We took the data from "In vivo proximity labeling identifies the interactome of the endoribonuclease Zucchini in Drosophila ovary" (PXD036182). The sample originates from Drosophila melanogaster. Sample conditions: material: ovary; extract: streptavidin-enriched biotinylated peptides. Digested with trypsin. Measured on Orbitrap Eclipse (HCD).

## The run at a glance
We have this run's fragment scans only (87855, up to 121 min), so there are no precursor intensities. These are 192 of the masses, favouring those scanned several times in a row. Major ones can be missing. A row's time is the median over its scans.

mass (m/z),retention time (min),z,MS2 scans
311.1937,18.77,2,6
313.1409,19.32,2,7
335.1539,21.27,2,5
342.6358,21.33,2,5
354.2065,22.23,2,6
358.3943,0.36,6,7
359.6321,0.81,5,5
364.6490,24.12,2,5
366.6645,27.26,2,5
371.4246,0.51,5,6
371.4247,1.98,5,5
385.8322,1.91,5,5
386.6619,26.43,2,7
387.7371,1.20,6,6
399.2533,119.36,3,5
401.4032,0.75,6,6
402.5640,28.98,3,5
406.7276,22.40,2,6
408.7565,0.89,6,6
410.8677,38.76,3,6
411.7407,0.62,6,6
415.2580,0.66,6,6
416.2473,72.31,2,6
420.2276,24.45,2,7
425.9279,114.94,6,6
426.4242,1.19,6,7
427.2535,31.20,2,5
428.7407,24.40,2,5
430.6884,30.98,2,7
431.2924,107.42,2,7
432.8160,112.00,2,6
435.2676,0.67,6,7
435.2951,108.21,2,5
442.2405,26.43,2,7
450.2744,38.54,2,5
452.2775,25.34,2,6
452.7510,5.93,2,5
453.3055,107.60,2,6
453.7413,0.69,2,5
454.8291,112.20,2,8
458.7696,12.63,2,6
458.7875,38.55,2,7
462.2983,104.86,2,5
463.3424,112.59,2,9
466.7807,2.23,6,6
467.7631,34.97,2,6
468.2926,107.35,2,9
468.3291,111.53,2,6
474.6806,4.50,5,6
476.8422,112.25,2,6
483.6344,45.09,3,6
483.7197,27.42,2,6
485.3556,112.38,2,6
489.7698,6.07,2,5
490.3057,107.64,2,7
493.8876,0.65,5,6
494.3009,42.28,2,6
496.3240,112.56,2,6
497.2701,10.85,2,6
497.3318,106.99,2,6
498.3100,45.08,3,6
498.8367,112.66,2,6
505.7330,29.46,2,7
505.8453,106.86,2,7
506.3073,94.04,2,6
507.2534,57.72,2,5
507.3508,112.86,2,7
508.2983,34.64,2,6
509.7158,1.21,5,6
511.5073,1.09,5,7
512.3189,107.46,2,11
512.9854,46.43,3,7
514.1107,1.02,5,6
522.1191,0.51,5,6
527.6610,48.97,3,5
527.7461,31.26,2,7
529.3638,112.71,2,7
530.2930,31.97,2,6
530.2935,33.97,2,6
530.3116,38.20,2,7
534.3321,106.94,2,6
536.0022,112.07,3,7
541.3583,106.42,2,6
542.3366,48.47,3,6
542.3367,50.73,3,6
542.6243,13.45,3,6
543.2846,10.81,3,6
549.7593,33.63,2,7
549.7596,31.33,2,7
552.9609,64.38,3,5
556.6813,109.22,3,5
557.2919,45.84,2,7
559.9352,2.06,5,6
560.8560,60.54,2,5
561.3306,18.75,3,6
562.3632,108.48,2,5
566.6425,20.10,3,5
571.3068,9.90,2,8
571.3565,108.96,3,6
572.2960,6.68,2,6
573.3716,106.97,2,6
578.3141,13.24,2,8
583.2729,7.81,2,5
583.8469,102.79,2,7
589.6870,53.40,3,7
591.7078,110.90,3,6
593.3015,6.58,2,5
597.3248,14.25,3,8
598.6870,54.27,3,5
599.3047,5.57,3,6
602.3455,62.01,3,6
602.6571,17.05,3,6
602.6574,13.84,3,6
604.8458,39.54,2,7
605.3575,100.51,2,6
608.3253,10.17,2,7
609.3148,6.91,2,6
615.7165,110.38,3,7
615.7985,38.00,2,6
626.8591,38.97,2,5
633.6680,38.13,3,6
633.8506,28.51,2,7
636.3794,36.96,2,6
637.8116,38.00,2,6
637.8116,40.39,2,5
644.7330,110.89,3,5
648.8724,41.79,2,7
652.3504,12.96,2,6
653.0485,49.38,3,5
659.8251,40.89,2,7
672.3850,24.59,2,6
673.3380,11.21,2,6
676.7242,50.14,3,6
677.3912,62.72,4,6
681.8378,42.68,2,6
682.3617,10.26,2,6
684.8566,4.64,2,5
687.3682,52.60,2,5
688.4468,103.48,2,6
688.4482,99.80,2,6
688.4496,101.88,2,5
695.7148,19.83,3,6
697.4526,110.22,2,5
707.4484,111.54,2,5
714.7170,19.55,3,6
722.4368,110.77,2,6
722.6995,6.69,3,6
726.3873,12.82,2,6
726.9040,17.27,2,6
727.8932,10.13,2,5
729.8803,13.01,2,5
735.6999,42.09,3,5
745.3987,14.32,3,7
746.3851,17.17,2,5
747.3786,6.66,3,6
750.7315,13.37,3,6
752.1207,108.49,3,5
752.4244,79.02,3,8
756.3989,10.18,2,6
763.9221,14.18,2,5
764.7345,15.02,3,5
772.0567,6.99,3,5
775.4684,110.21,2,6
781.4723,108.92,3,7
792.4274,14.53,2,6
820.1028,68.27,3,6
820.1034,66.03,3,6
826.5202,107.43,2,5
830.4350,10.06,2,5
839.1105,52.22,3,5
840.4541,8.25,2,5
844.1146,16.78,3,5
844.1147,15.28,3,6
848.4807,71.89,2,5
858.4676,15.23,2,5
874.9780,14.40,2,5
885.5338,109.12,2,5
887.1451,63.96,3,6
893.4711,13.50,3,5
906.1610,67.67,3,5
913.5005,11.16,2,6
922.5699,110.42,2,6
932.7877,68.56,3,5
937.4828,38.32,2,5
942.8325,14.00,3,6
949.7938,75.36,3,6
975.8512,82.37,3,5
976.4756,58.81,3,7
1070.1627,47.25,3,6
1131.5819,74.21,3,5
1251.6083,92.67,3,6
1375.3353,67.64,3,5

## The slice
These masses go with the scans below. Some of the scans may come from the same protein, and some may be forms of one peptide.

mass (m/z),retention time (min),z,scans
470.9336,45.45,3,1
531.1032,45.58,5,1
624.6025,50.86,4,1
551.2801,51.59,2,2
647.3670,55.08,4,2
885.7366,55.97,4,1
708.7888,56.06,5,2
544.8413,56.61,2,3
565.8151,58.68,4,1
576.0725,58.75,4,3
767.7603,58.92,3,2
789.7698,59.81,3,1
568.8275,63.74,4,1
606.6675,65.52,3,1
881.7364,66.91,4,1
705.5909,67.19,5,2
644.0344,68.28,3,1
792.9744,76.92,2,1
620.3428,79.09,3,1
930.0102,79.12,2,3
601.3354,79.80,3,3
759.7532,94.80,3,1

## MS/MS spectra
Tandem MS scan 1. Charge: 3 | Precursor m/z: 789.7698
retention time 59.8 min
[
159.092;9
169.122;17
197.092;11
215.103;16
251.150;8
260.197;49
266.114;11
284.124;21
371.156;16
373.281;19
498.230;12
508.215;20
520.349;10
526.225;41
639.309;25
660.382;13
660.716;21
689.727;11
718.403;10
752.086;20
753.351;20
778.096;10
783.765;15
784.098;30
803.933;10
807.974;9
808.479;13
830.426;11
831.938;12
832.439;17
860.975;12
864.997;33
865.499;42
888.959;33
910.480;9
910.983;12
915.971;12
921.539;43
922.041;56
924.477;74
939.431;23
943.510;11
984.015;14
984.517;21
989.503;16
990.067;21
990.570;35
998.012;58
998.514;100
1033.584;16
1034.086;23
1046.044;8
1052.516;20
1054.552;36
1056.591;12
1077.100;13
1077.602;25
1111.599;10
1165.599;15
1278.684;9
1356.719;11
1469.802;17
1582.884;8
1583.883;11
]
Peptide: [Acetyl]-ATSSHLNWLIIRNNNAFLLK
Confidence: 99%
Labelled peaks: 260.20 (y2), 373.28 (y3), 520.35 (y4), 807.97 (y13++), 865.00 (y14++), 921.54 (y15++), 990.07 (y16++), 1033.58 (y17++), 1077.10 (y18++), 718.40 (y18+++), 752.09 (y19+++), 215.10 (b2), 526.23 (b5), 639.31 (b6), 753.35 (b7), 939.43 (b8), 1052.52 (b9), 1165.60 (b10), 1278.68 (b11), 831.94 (b14++), 888.96 (b15++), 924.48 (b16++), 998.01 (b17++), 1054.55 (b18++), 197.09 (b2-H2O), 284.12 (b3-H2O), 371.16 (b4-H2O), 508.22 (b5-H2O), 915.97 (b16-NH3++), 989.50 (b17-NH3++), 1046.04 (b18-NH3++), 498.23 (a5), 783.77 (parent-H2O+++), 784.10 (parent-NH3+++), 251.15 (int. HL), 159.09 (imm(W)), 808.48 (y13++ iso1), 832.44 (b14++ iso1), 865.50 (y14++ iso1), 922.04 (y15++ iso1), 990.57 (y16++ iso1), 998.51 (b17++ iso1), 1034.09 (y17++ iso1), 1077.60 (y18++ iso1)

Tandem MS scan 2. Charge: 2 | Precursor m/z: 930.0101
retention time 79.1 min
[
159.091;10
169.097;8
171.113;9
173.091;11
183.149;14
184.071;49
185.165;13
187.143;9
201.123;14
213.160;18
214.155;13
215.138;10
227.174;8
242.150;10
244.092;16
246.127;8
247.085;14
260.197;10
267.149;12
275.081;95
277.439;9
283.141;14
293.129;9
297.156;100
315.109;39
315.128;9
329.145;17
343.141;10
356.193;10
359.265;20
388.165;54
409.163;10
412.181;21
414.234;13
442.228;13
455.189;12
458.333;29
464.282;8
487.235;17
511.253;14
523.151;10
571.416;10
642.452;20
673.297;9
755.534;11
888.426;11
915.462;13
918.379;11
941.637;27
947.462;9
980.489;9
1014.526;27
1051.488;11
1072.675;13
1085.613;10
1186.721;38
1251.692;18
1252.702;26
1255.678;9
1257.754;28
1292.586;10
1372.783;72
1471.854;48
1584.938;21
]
Peptide: [Carbamidomethyl]-GC[Carbamidomethyl]IVDANMSVLALVVLK
Confidence: 90%
Labelled peaks: 260.20 (y2), 359.27 (y3), 458.33 (y4), 571.42 (y5), 642.45 (y6), 755.53 (y7), 941.64 (y9), 1072.68 (y10), 1186.72 (y11), 1257.75 (y12), 1372.78 (y13), 1471.85 (y14), 1584.94 (y15), 275.08 (b2), 388.17 (b3), 487.24 (b4), 673.30 (b6), 918.38 (b8), 247.09 (a2), 185.17 (int. IV-CO), 213.16 (int. IV)

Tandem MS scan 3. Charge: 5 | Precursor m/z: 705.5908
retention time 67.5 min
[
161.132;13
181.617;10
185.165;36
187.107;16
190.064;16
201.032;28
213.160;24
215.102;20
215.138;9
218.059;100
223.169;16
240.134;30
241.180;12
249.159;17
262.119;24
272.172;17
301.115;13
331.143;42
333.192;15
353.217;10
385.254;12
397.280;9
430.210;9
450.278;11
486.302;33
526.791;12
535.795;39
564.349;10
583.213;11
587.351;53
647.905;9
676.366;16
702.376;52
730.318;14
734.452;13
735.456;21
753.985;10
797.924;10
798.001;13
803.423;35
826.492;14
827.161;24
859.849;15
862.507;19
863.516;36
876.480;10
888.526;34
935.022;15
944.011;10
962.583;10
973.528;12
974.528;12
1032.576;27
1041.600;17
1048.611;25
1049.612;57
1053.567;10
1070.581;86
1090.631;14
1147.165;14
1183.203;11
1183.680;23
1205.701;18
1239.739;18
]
Peptide: GC[Carbamidomethyl]IVDANMSVLALVVLKKGEKDIPGLTDTTIPR
Confidence: 99%
Labelled peaks: 272.17 (y2), 385.25 (y3), 486.30 (y4), 587.35 (y5), 702.38 (y6), 803.42 (y7), 973.53 (y9), 1070.58 (y10), 535.80 (y10++), 935.02 (y17++), 1090.63 (y20++), 1147.17 (y21++), 826.49 (y23+++), 888.53 (y25+++), 218.06 (b2), 331.14 (b3), 430.21 (b4), 730.32 (b7), 526.79 (y10-H2O++), 797.92 (y15-H2O++), 190.06 (a2), 185.17 (int. IV-CO), 187.11 (int. SV), 213.16 (int. IV), 215.10 (int. VD), 215.14 (int. LT), 301.12 (int. DAN), 397.28 (int. VLAL), 974.53 (y9 iso1)
Likely also present: GFGVSVQGIIIYR, 2+, precursor 704.90. Ions: 262.12 (b3), 564.35 (y4), 734.45 (y6), 862.51 (y7), 1048.61 (y9)

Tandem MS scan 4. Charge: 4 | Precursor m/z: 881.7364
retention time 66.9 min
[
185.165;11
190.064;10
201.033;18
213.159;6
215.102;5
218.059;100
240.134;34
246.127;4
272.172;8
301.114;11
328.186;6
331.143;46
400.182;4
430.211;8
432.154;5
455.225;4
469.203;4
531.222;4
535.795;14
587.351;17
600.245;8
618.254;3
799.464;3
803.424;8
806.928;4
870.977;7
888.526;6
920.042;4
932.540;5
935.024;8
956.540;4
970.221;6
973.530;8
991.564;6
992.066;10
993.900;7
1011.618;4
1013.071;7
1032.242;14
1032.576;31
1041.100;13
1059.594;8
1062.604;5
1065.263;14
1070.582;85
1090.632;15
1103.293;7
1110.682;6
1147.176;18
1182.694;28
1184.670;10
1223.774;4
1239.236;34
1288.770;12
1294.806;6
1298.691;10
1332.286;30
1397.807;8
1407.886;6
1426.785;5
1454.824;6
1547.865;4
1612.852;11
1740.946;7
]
Same neutral mass as scan 3, at another charge. Recurring here: scan 3's y7, y9, y10, y10++, y17++, y20++, y21++ and y25+++.
Peptide: GC[Carbamidomethyl]IVDANMSVLALVVLKKGEKDIPGLTDTTIPR
Confidence: 99%
Labelled peaks: 272.17 (y2), 587.35 (y5), 803.42 (y7), 973.53 (y9), 1070.58 (y10), 535.80 (y10++), 1298.69 (y12), 1426.79 (y13), 1612.85 (y15), 806.93 (y15++), 1740.95 (y16), 870.98 (y16++), 935.02 (y17++), 991.56 (y18++), 1041.10 (y19++), 1090.63 (y20++), 1147.18 (y21++), 1182.69 (y22++), 1239.24 (y23++), 1288.77 (y24++), 1332.29 (y25++), 888.53 (y25+++), 1397.81 (y26++), 1454.82 (y27++), 970.22 (y27+++), 993.90 (y28+++), 1547.87 (y29++), 1032.24 (y29+++), 1065.26 (y30+++), 218.06 (b2), 331.14 (b3), 430.21 (b4), 956.54 (b18++), 190.06 (a2), 185.17 (int. IV-CO), 213.16 (int. IV), 215.10 (int. VD), 301.11 (int. DAN), 328.19 (int. IVD), 400.18 (int. VDAN), 432.15 (int. DANM), 992.07 (y18++ iso1), 1032.58 (y29+++ iso1)

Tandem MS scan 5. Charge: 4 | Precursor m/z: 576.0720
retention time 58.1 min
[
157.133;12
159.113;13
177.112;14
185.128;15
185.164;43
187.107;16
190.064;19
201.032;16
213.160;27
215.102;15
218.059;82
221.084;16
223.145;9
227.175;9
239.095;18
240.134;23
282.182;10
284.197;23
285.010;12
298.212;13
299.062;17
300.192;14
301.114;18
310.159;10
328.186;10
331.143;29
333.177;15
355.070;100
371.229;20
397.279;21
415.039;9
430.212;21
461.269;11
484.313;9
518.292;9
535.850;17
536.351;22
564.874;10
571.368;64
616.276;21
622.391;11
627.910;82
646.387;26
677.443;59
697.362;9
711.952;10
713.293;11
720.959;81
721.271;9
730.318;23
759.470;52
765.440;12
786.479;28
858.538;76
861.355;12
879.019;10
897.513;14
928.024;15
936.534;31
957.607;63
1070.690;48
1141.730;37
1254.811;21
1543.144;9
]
Peptide: GC[Carbamidomethyl]IVDANMSVLALVVLKK[Carbamidomethyl]GEK
Confidence: 35%
Other possibilities: GC[Carbamidomethyl]IVDANMSVLALVVLK[Carbamidomethyl]KGEK (prob. 30%); GC[Carbamidomethyl]IVDANMSVLALVVLKKGEK[Carbamidomethyl] (prob. 10%); none of these (prob. 25%)
The peaks do not settle the modification site.
Labelled peaks, assuming the first: 333.18 (y3), 518.29 (y4), 646.39 (y5), 759.47 (y6), 858.54 (y7), 957.61 (y8), 1070.69 (y9), 535.85 (y9++), 1141.73 (y10), 571.37 (y10++), 1254.81 (y11), 627.91 (y11++), 677.44 (y12++), 720.96 (y13++), 786.48 (y14++), 879.02 (y16++), 936.53 (y17++), 218.06 (b2), 331.14 (b3), 430.21 (b4), 616.28 (b6), 730.32 (b7), 861.36 (b8), 711.95 (y13-H2O++), 928.02 (y17-NH3++), 713.29 (b7-NH3), 190.06 (a2), 157.13 (int. LA-CO), 159.11 (int. SV-CO), 185.13 (int. LA), 185.16 (int. IV-CO), 187.11 (int. SV), 213.16 (int. IV), 215.10 (int. VD), 282.18 (int. SVL-H2O), 284.20 (int. VLA), 298.21 (int. LAL), 300.19 (int. SVL), 301.11 (int. DAN), 328.19 (int. IVD), 371.23 (int. SVLA), 397.28 (int. VLAL), 536.35 (y9++ iso1)

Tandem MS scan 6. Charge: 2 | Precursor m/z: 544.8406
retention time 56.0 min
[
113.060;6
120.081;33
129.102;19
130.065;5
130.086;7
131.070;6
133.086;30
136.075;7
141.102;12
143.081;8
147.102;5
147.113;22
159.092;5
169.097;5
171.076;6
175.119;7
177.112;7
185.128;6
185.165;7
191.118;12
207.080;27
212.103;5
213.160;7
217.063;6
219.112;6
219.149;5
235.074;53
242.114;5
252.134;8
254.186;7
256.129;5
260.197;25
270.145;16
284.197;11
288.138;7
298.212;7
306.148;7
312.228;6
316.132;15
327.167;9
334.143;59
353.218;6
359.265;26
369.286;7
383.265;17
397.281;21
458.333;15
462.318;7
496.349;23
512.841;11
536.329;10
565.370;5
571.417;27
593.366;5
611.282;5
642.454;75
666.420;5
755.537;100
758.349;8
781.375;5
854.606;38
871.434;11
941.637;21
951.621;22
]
Compared with scan 2, this peptide measures about 770.34 Da lighter. Recurring here: scan 2's y2, y3, y4, y5, y6, y7 and y9.
Peptide: M[Oxidation]SVLALVVLK
Confidence: 99%
Labelled peaks: 147.11 (y1), 260.20 (y2), 359.27 (y3), 458.33 (y4), 571.42 (y5), 642.45 (y6), 755.54 (y7), 854.61 (y8), 941.64 (y9), 235.07 (b2), 334.14 (b3), 129.10 (y1-H2O), 130.09 (y1-NH3), 462.32 (y9-H2O++), 171.08 (b2-CH4SO), 217.06 (b2-H2O), 270.15 (b3-CH4SO), 316.13 (b3-H2O), 666.42 (b7-CH4SO), 207.08 (a2), 306.15 (a3), 512.84 (parent-CH4SO++), 536.33 (parent-NH3++), 185.13 (int. LA), 185.17 (int. VL-CO), 213.16 (int. VL), 284.20 (int. VLA), 298.21 (int. LAL), 312.23 (int. LVV), 383.27 (int. ALVV), 397.28 (int. VLAL)

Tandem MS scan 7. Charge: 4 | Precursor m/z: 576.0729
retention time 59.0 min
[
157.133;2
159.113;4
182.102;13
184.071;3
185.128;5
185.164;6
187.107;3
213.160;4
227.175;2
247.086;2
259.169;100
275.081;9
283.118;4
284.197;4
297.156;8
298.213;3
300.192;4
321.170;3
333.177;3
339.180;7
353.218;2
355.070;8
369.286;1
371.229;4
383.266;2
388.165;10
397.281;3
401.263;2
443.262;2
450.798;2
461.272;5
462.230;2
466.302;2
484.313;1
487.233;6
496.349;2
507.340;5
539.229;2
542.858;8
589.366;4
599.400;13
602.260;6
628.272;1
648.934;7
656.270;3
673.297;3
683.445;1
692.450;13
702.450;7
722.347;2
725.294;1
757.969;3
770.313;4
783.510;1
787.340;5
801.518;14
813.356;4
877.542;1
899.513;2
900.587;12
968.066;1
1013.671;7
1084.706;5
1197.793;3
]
Relative to scan 2, the neutral mass is about 442.26 Da heavier. The peaks in common include that scan's b2, b3, b4 and b6. Moved by the same mass: scan 2's y2 to 702.45 (y6 here), y3 to 801.52 (y7 here), y4 to 900.59 (y8 here), y5 to 1013.67 (y9 here), y6 to 1084.71 (y10 here).
Peptide: [Carbamidomethyl]-GC[Carbamidomethyl]IVDANMSVLALVVLKKGEK
Confidence: 85%
Other possibilities: none of these (prob. 15%)
Labelled peaks: 333.18 (y3), 461.27 (y4), 589.37 (y5), 702.45 (y6), 801.52 (y7), 401.26 (y7++), 900.59 (y8), 450.80 (y8++), 1013.67 (y9), 507.34 (y9++), 1084.71 (y10), 542.86 (y10++), 1197.79 (y11), 599.40 (y11++), 648.93 (y12++), 692.45 (y13++), 757.97 (y14++), 275.08 (b2), 388.17 (b3), 487.23 (b4), 602.26 (b5), 673.30 (b6), 787.34 (b7), 443.26 (y4-H2O), 783.51 (y7-H2O), 683.45 (y13-H2O++), 899.51 (y17-NH3++), 770.31 (b7-NH3), 247.09 (a2), 157.13 (int. LA-CO), 159.11 (int. SV-CO), 185.13 (int. LA), 185.16 (int. IV-CO), 187.11 (int. SV), 213.16 (int. IV), 284.20 (int. VLA), 298.21 (int. LAL), 300.19 (int. SVL), 371.23 (int. SVLA), 383.27 (int. ALVV), 397.28 (int. VLAL)

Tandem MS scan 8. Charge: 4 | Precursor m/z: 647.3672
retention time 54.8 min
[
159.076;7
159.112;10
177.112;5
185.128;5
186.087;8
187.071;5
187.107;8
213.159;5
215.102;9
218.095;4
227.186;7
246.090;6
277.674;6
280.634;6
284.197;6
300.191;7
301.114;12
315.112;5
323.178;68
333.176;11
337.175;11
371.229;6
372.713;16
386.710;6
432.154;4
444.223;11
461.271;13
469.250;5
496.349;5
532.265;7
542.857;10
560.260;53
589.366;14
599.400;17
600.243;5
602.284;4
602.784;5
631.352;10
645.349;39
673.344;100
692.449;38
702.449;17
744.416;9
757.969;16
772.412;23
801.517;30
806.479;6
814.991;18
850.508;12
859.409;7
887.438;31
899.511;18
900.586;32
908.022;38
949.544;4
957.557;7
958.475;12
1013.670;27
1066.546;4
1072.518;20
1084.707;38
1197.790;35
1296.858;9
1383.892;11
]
Compared with scan 7, the neutral mass is about 285.18 Da heavier. Recurring here: that scan's y8, y9, y10, y10++, y11, y11++, y13++ and y14++. Shifted by that mass: that scan's b2 to 560.26 (b5 here), b3 to 673.34 (b6 here), b4 to 772.41 (b7 here), b5 to 887.44 (b8 here), b6 to 958.48 (b9 here).
Peptide: SVRGC[Carbamidomethyl]IVDANMSVLALVVLKKGEK
Confidence: 99%
Labelled peaks: 333.18 (y3), 461.27 (y4), 589.37 (y5), 702.45 (y6), 801.52 (y7), 900.59 (y8), 1013.67 (y9), 1084.71 (y10), 542.86 (y10++), 1197.79 (y11), 599.40 (y11++), 1296.86 (y12), 1383.89 (y13), 692.45 (y13++), 757.97 (y14++), 814.99 (y15++), 850.51 (y16++), 908.02 (y17++), 957.56 (y18++), 187.11 (b2), 560.26 (b5), 280.63 (b5++), 673.34 (b6), 337.18 (b6++), 772.41 (b7), 386.71 (b7++), 887.44 (b8), 444.22 (b8++), 958.48 (b9), 1072.52 (b10), 602.28 (b11++), 806.48 (y15-NH3++), 899.51 (y17-NH3++), 159.11 (a2), 532.27 (a5), 645.35 (a6), 744.42 (a7), 159.08 (int. DA-CO), 185.13 (int. LA), 186.09 (int. AN), 187.07 (int. DA), 213.16 (int. IV), 215.10 (int. VD), 218.10 (int. NM-CO), 246.09 (int. NM), 284.20 (int. VLA), 300.19 (int. SVL), 301.11 (int. DAN), 371.23 (int. SVLA), 432.15 (int. DANM), 602.78 (b11++ iso1)

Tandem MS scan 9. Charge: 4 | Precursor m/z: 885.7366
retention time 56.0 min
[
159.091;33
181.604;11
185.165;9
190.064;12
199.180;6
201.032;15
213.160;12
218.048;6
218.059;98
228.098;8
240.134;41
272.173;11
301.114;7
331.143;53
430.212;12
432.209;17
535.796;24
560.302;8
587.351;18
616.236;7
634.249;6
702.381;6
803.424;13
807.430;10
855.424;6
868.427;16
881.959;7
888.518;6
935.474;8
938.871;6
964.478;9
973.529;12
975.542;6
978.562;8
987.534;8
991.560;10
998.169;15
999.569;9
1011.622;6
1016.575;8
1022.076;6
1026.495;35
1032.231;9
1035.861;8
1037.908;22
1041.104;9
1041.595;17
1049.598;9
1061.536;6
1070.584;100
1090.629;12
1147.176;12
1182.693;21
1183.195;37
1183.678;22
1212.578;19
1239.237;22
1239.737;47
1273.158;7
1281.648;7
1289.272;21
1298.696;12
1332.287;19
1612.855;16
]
Against scan 3, this peptide measures about 16.00 Da heavier. Shared peaks include scan 3's y6, y7, y9, y10, y10++, y20++, y21++ and y25+++.
Peptide: GC[Carbamidomethyl]IVDANM[Oxidation]SVLALVVLKKGEKDIPGLTDTTIPR
Confidence: 99%
Labelled peaks: 272.17 (y2), 587.35 (y5), 702.38 (y6), 803.42 (y7), 973.53 (y9), 1070.58 (y10), 535.80 (y10++), 1183.68 (y11), 1298.70 (y12), 1612.86 (y15), 991.56 (y18++), 1041.10 (y19++), 1090.63 (y20++), 1147.18 (y21++), 1182.69 (y22++), 1239.24 (y23++), 1332.29 (y25++), 888.52 (y25+++), 975.54 (y27+++), 218.06 (b2), 331.14 (b3), 430.21 (b4), 190.06 (a2), 185.17 (int. IV-CO), 213.16 (int. IV), 301.11 (int. DAN), 1183.20 (y22++ iso1), 1239.74 (y23++ iso1)

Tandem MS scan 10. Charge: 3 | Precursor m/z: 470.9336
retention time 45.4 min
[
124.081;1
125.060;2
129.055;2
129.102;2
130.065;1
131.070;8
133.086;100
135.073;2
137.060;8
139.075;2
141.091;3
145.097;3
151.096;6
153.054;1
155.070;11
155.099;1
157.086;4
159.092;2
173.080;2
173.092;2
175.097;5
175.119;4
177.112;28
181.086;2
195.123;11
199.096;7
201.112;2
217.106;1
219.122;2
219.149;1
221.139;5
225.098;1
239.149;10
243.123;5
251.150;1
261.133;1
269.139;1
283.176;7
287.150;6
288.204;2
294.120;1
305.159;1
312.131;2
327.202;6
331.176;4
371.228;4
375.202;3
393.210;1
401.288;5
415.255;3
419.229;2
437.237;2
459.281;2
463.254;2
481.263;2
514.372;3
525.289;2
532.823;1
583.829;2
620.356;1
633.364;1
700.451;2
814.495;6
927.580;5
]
Peptide: ATSSHLNWLIIR
Confidence: 90%
Labelled peaks: 175.12 (y1), 288.20 (y2), 401.29 (y3), 514.37 (y4), 700.45 (y5), 814.50 (y6), 927.58 (y7), 532.82 (y8++), 173.09 (b2), 145.10 (a2), 159.09 (imm(W))

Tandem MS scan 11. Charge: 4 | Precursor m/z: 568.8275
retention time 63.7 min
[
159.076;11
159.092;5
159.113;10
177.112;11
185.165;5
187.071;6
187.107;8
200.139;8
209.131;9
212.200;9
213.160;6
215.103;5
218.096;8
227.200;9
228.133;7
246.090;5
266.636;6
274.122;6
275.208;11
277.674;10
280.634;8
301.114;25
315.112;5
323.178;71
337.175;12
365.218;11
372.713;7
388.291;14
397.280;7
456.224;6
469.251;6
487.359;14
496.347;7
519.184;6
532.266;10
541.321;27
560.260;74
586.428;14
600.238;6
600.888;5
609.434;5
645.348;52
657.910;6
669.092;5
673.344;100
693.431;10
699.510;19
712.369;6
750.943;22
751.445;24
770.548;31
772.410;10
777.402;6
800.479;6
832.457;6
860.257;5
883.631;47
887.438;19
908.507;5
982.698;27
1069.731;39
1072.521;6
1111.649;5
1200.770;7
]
Against scan 8, the neutral mass is about 314.16 Da lighter. Shared peaks include that scan's b2, b5, b5++, b6, b6++, b7, b8 and b10. Moved by the same mass: that scan's y5 to 275.21 (y2 here), y6 to 388.29 (y3 here), y7 to 487.36 (y4 here), y8 to 586.43 (y5 here), y9 to 699.51 (y6 here).
Peptide: SVRGC[Carbamidomethyl]IVDANMSVLALVVLKK
Confidence: 99%
Labelled peaks: 275.21 (y2), 388.29 (y3), 487.36 (y4), 586.43 (y5), 699.51 (y6), 770.55 (y7), 883.63 (y8), 982.70 (y9), 1069.73 (y10), 1200.77 (y11), 600.89 (y11++), 657.91 (y12++), 693.43 (y13++), 750.94 (y14++), 800.48 (y15++), 187.11 (b2), 560.26 (b5), 280.63 (b5++), 673.34 (b6), 337.18 (b6++), 772.41 (b7), 887.44 (b8), 1072.52 (b10), 159.11 (a2), 532.27 (a5), 645.35 (a6), 159.08 (int. DA-CO), 185.17 (int. IV-CO), 187.07 (int. DA), 213.16 (int. IV), 215.10 (int. VD), 218.10 (int. NM-CO), 246.09 (int. NM), 274.12 (int. C[Carbamidomethyl]I), 301.11 (int. DAN), 397.28 (int. VLAL), 751.45 (y14++ iso1)

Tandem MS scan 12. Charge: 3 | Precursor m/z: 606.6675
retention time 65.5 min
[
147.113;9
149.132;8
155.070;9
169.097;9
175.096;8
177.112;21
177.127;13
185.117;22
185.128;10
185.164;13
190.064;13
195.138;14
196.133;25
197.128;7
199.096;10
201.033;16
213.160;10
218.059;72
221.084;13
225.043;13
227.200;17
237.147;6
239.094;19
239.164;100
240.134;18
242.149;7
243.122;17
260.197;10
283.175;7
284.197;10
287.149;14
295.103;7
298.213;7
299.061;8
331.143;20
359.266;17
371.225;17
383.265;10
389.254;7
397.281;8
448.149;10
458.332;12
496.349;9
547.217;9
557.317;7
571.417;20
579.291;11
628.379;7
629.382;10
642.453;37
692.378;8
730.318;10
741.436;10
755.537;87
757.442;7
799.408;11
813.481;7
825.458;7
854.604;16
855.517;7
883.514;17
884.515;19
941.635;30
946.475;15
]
Against scan 2, the neutral mass is about 41.02 Da lighter. Recurring here: that scan's y2, y3, y4, y5, y6, y7 and y9.
Peptide: GC[Carbamidomethyl]IVDANM[Oxidation]SVLALVVLK
Confidence: 99%
Labelled peaks: 147.11 (y1), 260.20 (y2), 359.27 (y3), 458.33 (y4), 571.42 (y5), 642.45 (y6), 755.54 (y7), 854.60 (y8), 941.64 (y9), 218.06 (b2), 331.14 (b3), 730.32 (b7), 628.38 (y12-H2O++), 190.06 (a2), 284.20 (int. VLA), 298.21 (int. LAL), 371.23 (int. SVLA), 383.27 (int. ALVV), 397.28 (int. VLAL), 448.15 (int. DANM[Oxidation])

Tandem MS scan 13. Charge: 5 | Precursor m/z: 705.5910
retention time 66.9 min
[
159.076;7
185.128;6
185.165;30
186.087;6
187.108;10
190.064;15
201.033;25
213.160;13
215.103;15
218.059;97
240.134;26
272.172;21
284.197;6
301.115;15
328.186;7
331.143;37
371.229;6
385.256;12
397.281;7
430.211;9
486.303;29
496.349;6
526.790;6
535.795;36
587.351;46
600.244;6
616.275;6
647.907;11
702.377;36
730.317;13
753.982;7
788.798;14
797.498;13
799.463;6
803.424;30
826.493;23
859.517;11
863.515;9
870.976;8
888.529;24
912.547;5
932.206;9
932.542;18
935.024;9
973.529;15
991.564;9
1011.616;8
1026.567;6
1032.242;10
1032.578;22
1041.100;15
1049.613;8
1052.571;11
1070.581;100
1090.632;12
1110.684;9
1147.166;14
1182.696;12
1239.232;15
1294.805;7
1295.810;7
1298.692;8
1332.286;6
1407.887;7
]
The same precursor as scan 3. Shared peaks include that scan's y9, y10, y10++, y17++, y20++, y21++, y23+++ and y25+++.
Peptide: GC[Carbamidomethyl]IVDANMSVLALVVLKKGEKDIPGLTDTTIPR
Confidence: 99%
Labelled peaks: 272.17 (y2), 385.26 (y3), 486.30 (y4), 587.35 (y5), 702.38 (y6), 803.42 (y7), 973.53 (y9), 1070.58 (y10), 535.80 (y10++), 1298.69 (y12), 870.98 (y16++), 935.02 (y17++), 991.56 (y18++), 1041.10 (y19++), 1090.63 (y20++), 1147.17 (y21++), 1182.70 (y22++), 788.80 (y22+++), 1239.23 (y23++), 826.49 (y23+++), 859.52 (y24+++), 1332.29 (y25++), 888.53 (y25+++), 932.21 (y26+++), 1032.24 (y29+++), 218.06 (b2), 331.14 (b3), 430.21 (b4), 616.28 (b6), 730.32 (b7), 1052.57 (y10-H2O), 526.79 (y10-H2O++), 1032.58 (y19-NH3++), 190.06 (a2), 185.13 (int. LA), 185.17 (int. IV-CO), 186.09 (int. AN), 187.11 (int. SV), 213.16 (int. IV), 215.10 (int. VD), 284.20 (int. VLA), 301.12 (int. DAN), 328.19 (int. IVD), 371.23 (int. SVLA), 397.28 (int. VLAL), 932.54 (y26+++ iso1)

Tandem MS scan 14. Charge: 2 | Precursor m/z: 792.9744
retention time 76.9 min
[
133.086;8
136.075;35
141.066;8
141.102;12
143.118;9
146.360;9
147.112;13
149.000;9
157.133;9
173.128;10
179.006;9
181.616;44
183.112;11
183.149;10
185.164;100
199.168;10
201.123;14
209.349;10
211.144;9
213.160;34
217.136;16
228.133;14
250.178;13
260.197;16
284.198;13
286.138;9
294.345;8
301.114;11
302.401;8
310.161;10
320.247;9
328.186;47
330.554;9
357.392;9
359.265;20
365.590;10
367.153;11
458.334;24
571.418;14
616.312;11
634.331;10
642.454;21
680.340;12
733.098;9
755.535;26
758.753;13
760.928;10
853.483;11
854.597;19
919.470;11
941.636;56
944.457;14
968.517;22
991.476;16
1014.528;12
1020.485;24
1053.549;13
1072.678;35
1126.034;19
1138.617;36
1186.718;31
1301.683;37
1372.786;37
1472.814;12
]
Against scan 2, the neutral mass is about 274.07 Da lighter. The peaks in common include scan 2's y4, y5, y6, y7, y9, y10, y11 and y13. Shifted by that mass: scan 2's b4 to 213.16 (b2 here).
Peptide: IVDANMSVLALVVLK
Confidence: 99%
Labelled peaks: 147.11 (y1), 260.20 (y2), 359.27 (y3), 458.33 (y4), 571.42 (y5), 642.45 (y6), 755.54 (y7), 941.64 (y9), 1072.68 (y10), 1186.72 (y11), 1372.79 (y13), 213.16 (b2), 328.19 (b3), 1014.53 (b10), 185.16 (a2), 284.20 (int. VLA), 286.14 (int. VDA), 301.11 (int. DAN)

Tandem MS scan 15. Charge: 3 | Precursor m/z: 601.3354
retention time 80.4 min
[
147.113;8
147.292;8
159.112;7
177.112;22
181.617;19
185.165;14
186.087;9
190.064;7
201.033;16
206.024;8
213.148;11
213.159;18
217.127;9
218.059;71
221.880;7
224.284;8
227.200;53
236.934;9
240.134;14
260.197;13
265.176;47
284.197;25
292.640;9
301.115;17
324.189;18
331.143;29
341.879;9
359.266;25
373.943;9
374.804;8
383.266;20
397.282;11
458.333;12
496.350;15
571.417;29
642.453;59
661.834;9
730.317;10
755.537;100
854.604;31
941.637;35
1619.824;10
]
Against scan 2, the neutral mass is about 57.02 Da lighter. Recurring here: that scan's y2, y3, y4, y5, y6, y7 and y9. Shifted by that mass: scan 2's b2 to 218.06, b3 to 331.14.
Peptide: GC[Carbamidomethyl]IVDANMSVLALVVLK
Confidence: 99%
Labelled peaks: 147.11 (y1), 260.20 (y2), 359.27 (y3), 458.33 (y4), 571.42 (y5), 642.45 (y6), 755.54 (y7), 854.60 (y8), 941.64 (y9), 218.06 (b2), 331.14 (b3), 730.32 (b7), 190.06 (a2), 185.17 (int. IV-CO), 186.09 (int. AN), 213.16 (int. IV), 284.20 (int. VLA), 301.12 (int. DAN), 383.27 (int. ALVV), 397.28 (int. VLAL)

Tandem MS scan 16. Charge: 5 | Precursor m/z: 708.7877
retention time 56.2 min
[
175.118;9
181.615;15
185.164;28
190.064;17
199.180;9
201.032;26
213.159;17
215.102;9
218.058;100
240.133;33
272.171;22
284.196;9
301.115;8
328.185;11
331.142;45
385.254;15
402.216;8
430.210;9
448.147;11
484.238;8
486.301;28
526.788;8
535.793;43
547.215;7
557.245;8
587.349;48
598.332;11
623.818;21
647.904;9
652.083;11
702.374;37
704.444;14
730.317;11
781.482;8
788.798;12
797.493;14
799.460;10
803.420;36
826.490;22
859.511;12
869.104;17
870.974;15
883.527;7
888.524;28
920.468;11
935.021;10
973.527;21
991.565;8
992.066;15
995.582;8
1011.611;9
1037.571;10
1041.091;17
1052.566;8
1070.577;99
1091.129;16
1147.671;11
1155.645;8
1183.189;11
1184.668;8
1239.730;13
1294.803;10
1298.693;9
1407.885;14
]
Same neutral mass as scan 9, at another charge and at about the same time. The peaks in common include that scan's y7, y9, y10, y10++, y12, y18++, y19++ and y25+++.
Peptide: GC[Carbamidomethyl]IVDANM[Oxidation]SVLALVVLKKGEKDIPGLTDTTIPR
Confidence: 99%
Labelled peaks: 175.12 (y1), 272.17 (y2), 385.25 (y3), 486.30 (y4), 587.35 (y5), 702.37 (y6), 803.42 (y7), 402.22 (y7++), 973.53 (y9), 1070.58 (y10), 535.79 (y10++), 1298.69 (y12), 870.97 (y16++), 935.02 (y17++), 991.57 (y18++), 1041.09 (y19++), 788.80 (y22+++), 826.49 (y23+++), 859.51 (y24+++), 888.52 (y25+++), 1037.57 (y29+++), 218.06 (b2), 331.14 (b3), 430.21 (b4), 730.32 (b7), 1052.57 (b30+++), 526.79 (y10-H2O++), 190.06 (a2), 185.16 (int. IV-CO), 213.16 (int. IV), 215.10 (int. VD), 284.20 (int. VLA), 301.12 (int. DAN), 328.19 (int. IVD), 448.15 (int. DANM[Oxidation]), 484.24 (int. PGLTD), 992.07 (y18++ iso1)

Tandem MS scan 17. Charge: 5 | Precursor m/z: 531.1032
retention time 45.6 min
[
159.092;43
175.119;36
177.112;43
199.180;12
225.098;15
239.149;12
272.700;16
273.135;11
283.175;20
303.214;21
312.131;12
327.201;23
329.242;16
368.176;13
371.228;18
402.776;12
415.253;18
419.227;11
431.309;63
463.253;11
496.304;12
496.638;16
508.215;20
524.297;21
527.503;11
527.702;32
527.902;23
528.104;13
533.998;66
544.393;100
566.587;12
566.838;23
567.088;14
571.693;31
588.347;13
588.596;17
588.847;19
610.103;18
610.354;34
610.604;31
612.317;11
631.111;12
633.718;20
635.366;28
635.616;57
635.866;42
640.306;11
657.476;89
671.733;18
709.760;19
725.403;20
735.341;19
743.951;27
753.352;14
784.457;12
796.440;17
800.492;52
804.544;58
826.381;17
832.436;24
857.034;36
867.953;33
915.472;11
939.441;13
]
Relative to scan 1, this peptide measures about 284.19 Da heavier. The peaks in common include scan 1's b7. Shifted by that mass: that scan's y2 to 544.39 (y4 here), y3 to 657.48 (y5 here), y4 to 804.54 (y6 here).
Peptide: [Acetyl]-ATSSHLNWLIIRNNNAFLLKKR
Confidence: 99%
Labelled peaks: 175.12 (y1), 303.21 (y2), 431.31 (y3), 544.39 (y4), 272.70 (y4++), 657.48 (y5), 329.24 (y5++), 804.54 (y6), 402.78 (y6++), 743.95 (y12++), 496.30 (y12+++), 800.49 (y13++), 534.00 (y13+++), 857.03 (y14++), 571.69 (y14+++), 633.72 (y15+++), 671.73 (y16+++), 753.35 (b7), 508.22 (b5-H2O), 735.34 (b7-H2O), 368.18 (b7-H2O++), 915.47 (b16-H2O++), 527.50 (parent-H2O^5), 527.70 (parent-NH3^5), 225.10 (int. SH), 312.13 (int. SSH), 159.09 (imm(W)), 496.64 (y12+++ iso1), 527.90 (parent-NH3^5 iso1), 528.10 (parent-NH3^5 iso2)

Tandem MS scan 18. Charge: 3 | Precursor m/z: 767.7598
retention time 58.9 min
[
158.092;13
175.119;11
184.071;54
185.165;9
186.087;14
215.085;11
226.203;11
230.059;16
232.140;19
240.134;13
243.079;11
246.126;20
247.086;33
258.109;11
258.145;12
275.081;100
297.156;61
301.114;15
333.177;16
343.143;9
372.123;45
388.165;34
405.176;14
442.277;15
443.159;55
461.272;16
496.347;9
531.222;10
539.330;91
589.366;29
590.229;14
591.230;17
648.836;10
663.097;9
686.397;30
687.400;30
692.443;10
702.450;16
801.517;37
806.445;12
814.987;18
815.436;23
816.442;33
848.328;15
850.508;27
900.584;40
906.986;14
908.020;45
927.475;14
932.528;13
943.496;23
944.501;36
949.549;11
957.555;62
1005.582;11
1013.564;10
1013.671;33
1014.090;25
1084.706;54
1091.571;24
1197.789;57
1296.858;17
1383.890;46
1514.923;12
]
The same neutral mass as scan 7, at another charge and at about the same time. The peaks in common include that scan's y5, y6, y7, y8, y9, y10, y11 and y13++.
Peptide: [Carbamidomethyl]-GC[Carbamidomethyl]IVDANMSVLALVVLKKGEK
Confidence: 75%
Other possibilities: none of these (prob. 25%)
Labelled peaks: 333.18 (y3), 461.27 (y4), 589.37 (y5), 702.45 (y6), 801.52 (y7), 900.58 (y8), 1013.67 (y9), 1084.71 (y10), 1197.79 (y11), 1296.86 (y12), 1383.89 (y13), 692.44 (y13++), 1514.92 (y14), 814.99 (y15++), 850.51 (y16++), 908.02 (y17++), 957.56 (y18++), 1014.09 (y19++), 275.08 (b2), 388.17 (b3), 1013.56 (b19++), 258.15 (y2-H2O), 442.28 (y8-NH3++), 1005.58 (y19-NH3++), 247.09 (a2), 158.09 (int. AN-CO), 186.09 (int. AN), 301.11 (int. DAN)

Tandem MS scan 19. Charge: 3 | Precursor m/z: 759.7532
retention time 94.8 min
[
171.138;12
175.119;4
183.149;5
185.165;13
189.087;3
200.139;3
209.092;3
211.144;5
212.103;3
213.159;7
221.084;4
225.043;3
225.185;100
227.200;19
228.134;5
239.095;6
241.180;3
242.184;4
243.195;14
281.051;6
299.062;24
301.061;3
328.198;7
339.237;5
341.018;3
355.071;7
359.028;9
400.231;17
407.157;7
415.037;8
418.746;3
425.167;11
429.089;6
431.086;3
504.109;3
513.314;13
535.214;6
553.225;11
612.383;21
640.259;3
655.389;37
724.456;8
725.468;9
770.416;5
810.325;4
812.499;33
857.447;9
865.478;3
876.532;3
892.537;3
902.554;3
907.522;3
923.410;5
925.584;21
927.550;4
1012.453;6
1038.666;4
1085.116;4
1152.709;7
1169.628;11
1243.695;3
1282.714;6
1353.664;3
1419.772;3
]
Peptide: [Gln->pyro-Glu]-QPDTQSTSLAINILSIVLPQR
Confidence: 99%
Labelled peaks: 175.12 (y1), 400.23 (y3), 513.31 (y4), 612.38 (y5), 725.47 (y6), 812.50 (y7), 925.58 (y8), 1038.67 (y9), 1152.71 (y10), 209.09 (b2), 425.17 (b4), 553.23 (b5), 640.26 (b6), 1012.45 (b10), 407.16 (b4-H2O), 535.21 (b5-H2O), 810.33 (b8-H2O), 923.41 (b9-H2O)
Likely also present: LVPLKPTGELAASILLHLGAALSDPNAVVR, 4+, precursor 759.70. Ions: 213.16 (b2), 655.39 (y6), 770.42 (y7), 857.45 (y8), 1169.63 (y12), 1282.71 (y13), 1419.77 (y14)

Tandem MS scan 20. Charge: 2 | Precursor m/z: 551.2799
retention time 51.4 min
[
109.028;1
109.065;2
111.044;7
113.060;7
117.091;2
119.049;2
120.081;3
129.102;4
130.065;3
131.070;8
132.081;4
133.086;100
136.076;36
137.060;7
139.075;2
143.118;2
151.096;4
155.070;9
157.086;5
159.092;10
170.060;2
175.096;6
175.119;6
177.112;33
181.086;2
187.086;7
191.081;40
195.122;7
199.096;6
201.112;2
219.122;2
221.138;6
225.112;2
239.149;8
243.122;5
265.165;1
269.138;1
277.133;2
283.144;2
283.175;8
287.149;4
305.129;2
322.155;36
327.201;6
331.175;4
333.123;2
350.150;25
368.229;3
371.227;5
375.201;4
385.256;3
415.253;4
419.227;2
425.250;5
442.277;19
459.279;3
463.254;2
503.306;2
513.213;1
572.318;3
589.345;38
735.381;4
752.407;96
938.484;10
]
Peptide: YWYFGPLR
Confidence: 99%
Labelled peaks: 175.12 (y1), 385.26 (y3), 442.28 (y4), 589.35 (y5), 752.41 (y6), 938.48 (y7), 350.15 (b2), 513.21 (b3), 368.23 (y3-NH3), 425.25 (y4-NH3), 572.32 (y5-NH3), 735.38 (y6-NH3), 322.16 (a2), 120.08 (imm(F)), 136.08 (imm(Y)), 159.09 (imm(W))

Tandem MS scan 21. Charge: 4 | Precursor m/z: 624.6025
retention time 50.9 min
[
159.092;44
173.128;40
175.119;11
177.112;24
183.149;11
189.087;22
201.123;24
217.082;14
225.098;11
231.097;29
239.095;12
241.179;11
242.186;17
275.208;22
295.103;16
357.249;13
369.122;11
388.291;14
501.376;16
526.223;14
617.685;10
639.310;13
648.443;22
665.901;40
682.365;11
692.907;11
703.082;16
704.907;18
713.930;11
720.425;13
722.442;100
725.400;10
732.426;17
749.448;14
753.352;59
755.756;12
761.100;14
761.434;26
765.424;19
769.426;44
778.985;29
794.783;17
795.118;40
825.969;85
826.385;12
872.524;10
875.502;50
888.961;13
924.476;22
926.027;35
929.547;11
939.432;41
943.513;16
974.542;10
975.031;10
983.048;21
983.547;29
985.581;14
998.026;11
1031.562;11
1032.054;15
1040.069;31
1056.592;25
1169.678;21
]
Against scan 1, the neutral mass is about 128.09 Da heavier. Recurring here: that scan's b5, b6, b7, b8, b15++ and b16++. Shifted by that mass, divided by the ion's charge: that scan's y2 to 388.29 (y3 here), y3 to 501.38 (y4 here), y4 to 648.44 (y5 here), y15++ to 985.58 (y16++ here), y18+++ to 761.10 (y19+++ here).
Peptide: [Acetyl]-ATSSHLNWLIIRNNNAFLLKK
Confidence: 99%
Labelled peaks: 275.21 (y2), 388.29 (y3), 501.38 (y4), 648.44 (y5), 665.90 (y11++), 722.44 (y12++), 778.99 (y13++), 985.58 (y16++), 703.08 (y17+++), 761.10 (y19+++), 794.78 (y20+++), 526.22 (b5), 639.31 (b6), 753.35 (b7), 939.43 (b8), 888.96 (b15++), 924.48 (b16++), 713.93 (y12-NH3++), 159.09 (imm(W)), 761.43 (y19+++ iso1), 795.12 (y20+++ iso1)

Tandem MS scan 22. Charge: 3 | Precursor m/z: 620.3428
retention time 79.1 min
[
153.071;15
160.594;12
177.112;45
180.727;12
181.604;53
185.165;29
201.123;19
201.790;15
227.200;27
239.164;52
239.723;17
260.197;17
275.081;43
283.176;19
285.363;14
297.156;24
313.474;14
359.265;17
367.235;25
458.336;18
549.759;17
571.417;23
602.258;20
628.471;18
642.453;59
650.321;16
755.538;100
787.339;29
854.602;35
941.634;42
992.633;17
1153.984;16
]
Same neutral mass as scan 2, in a different charge state and at about the same time. Recurring here: scan 2's b2, y2, y3, y4, y5, y6, y7 and y9.
Peptide: [Carbamidomethyl]-GC[Carbamidomethyl]IVDANMSVLALVVLK
Confidence: 85%
Other possibilities: none of these (prob. 15%)
Labelled peaks: 260.20 (y2), 359.27 (y3), 458.34 (y4), 571.42 (y5), 642.45 (y6), 755.54 (y7), 854.60 (y8), 941.63 (y9), 275.08 (b2), 602.26 (b5), 787.34 (b7)

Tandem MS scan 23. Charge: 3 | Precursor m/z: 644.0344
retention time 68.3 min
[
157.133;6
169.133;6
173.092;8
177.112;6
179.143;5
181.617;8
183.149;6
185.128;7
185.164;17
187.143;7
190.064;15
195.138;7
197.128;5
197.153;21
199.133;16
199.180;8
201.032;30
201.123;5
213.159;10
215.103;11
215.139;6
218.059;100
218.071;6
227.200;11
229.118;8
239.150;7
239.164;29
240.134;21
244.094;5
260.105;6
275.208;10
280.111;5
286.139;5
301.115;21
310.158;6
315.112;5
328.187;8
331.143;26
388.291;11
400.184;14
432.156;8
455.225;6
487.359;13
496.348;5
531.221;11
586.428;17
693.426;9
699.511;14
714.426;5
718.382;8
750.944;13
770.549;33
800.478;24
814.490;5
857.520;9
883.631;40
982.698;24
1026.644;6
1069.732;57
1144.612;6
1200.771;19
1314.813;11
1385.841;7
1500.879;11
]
Relative to scan 15, the neutral mass is about 128.10 Da heavier. Recurring here: that scan's b2 and b3. Moved by the same mass: that scan's y1 to 275.21 (y2 here), y2 to 388.29 (y3 here), y3 to 487.36 (y4 here), y4 to 586.43 (y5 here), y5 to 699.51 (y6 here).
Peptide: GC[Carbamidomethyl]IVDANMSVLALVVLKK
Confidence: 99%
Labelled peaks: 275.21 (y2), 388.29 (y3), 487.36 (y4), 586.43 (y5), 699.51 (y6), 770.55 (y7), 883.63 (y8), 982.70 (y9), 1069.73 (y10), 1200.77 (y11), 1314.81 (y12), 1385.84 (y13), 693.43 (y13++), 1500.88 (y14), 750.94 (y14++), 800.48 (y15++), 218.06 (b2), 331.14 (b3), 190.06 (a2), 157.13 (int. LA-CO), 185.13 (int. LA), 185.16 (int. IV-CO), 213.16 (int. IV), 215.10 (int. VD), 286.14 (int. VDA), 301.12 (int. DAN), 328.19 (int. IVD), 400.18 (int. VDAN), 432.16 (int. DANM)

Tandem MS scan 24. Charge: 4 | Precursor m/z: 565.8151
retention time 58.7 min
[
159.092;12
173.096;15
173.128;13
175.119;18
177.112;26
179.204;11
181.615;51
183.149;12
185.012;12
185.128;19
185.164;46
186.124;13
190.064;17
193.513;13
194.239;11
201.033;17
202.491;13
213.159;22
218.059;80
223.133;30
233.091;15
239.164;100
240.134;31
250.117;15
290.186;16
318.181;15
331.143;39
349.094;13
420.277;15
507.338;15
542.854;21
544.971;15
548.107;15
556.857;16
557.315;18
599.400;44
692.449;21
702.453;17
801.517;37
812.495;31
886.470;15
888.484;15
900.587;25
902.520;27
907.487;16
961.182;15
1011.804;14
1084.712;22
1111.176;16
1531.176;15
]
Compared with scan 7, the neutral mass is about 41.03 Da lighter. The peaks in common include scan 7's y6, y7, y8, y9++, y10, y10++, y11++ and y13++.
Peptide: GC[Carbamidomethyl]IVDANM[Oxidation]SVLALVVLKKGEK
Confidence: 90%
Labelled peaks: 702.45 (y6), 801.52 (y7), 900.59 (y8), 507.34 (y9++), 1084.71 (y10), 542.85 (y10++), 599.40 (y11++), 692.45 (y13++), 218.06 (b2), 331.14 (b3), 190.06 (a2)

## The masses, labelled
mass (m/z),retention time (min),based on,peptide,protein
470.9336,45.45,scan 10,ATSSHLNWLIIR,RpL28
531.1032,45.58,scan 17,[Acetyl]-ATSSHLNWLIIRNNNAFLLKKR,RpL28
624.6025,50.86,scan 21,[Acetyl]-ATSSHLNWLIIRNNNAFLLKK,RpL28
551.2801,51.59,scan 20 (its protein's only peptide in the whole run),YWYFGPLR,IP02589p (Q1WW96) (rests on one peptide)
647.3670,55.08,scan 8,SVRGC[Carbamidomethyl]IVDANMSVLALVVLKKGEK,RpS6
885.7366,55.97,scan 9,GC[Carbamidomethyl]IVDANM[Oxidation]SVLALVVLKKGEKDIPGLTDTTIPR,RpS6
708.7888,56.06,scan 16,GC[Carbamidomethyl]IVDANM[Oxidation]SVLALVVLKKGEKDIPGLTDTTIPR,RpS6
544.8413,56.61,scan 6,M[Oxidation]SVLALVVLK,RpS6
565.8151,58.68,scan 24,GC[Carbamidomethyl]IVDANM[Oxidation]SVLALVVLKKGEK,RpS6
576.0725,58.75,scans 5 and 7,[Carbamidomethyl]-GC[Carbamidomethyl]IVDANMSVLALVVLKKGEK,RpS6
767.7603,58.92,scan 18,[Carbamidomethyl]-GC[Carbamidomethyl]IVDANMSVLALVVLKKGEK (uncertain),"RpS6, if the peptide is right"
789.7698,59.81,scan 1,[Acetyl]-ATSSHLNWLIIRNNNAFLLK,RpL28
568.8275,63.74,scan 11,SVRGC[Carbamidomethyl]IVDANMSVLALVVLKK,RpS6
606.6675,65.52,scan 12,GC[Carbamidomethyl]IVDANM[Oxidation]SVLALVVLK,RpS6
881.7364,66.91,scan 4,GC[Carbamidomethyl]IVDANMSVLALVVLKKGEKDIPGLTDTTIPR,RpS6
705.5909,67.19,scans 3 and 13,GC[Carbamidomethyl]IVDANMSVLALVVLKKGEKDIPGLTDTTIPR,RpS6
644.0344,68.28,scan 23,GC[Carbamidomethyl]IVDANMSVLALVVLKK,RpS6
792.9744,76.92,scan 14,IVDANMSVLALVVLK,RpS6
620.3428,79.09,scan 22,[Carbamidomethyl]-GC[Carbamidomethyl]IVDANMSVLALVVLK,RpS6
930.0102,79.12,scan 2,[Carbamidomethyl]-GC[Carbamidomethyl]IVDANMSVLALVVLK,RpS6
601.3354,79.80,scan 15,GC[Carbamidomethyl]IVDANMSVLALVVLK,RpS6
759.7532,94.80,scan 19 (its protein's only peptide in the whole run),[Gln->pyro-Glu]-QPDTQSTSLAINILSIVLPQR,CG12096 (rests on one peptide)

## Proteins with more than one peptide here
- Scans 1, 10, 17 and 21: 4 peptides of Large ribosomal subunit protein eL28 (RpL28, Q9VZS5). These scans cover residues 2-23 of its 144 residues.
- Scans 2, 3, 4, 6, 7, 8, 9, 11, 12, 13, 14, 15, 16, 22, 23 and 24: 8 peptides of Small ribosomal subunit protein eS6 (RpS6, P29327). These scans cover residues 96-131 of its 248 residues. Scans 5 and 18 may belong here too.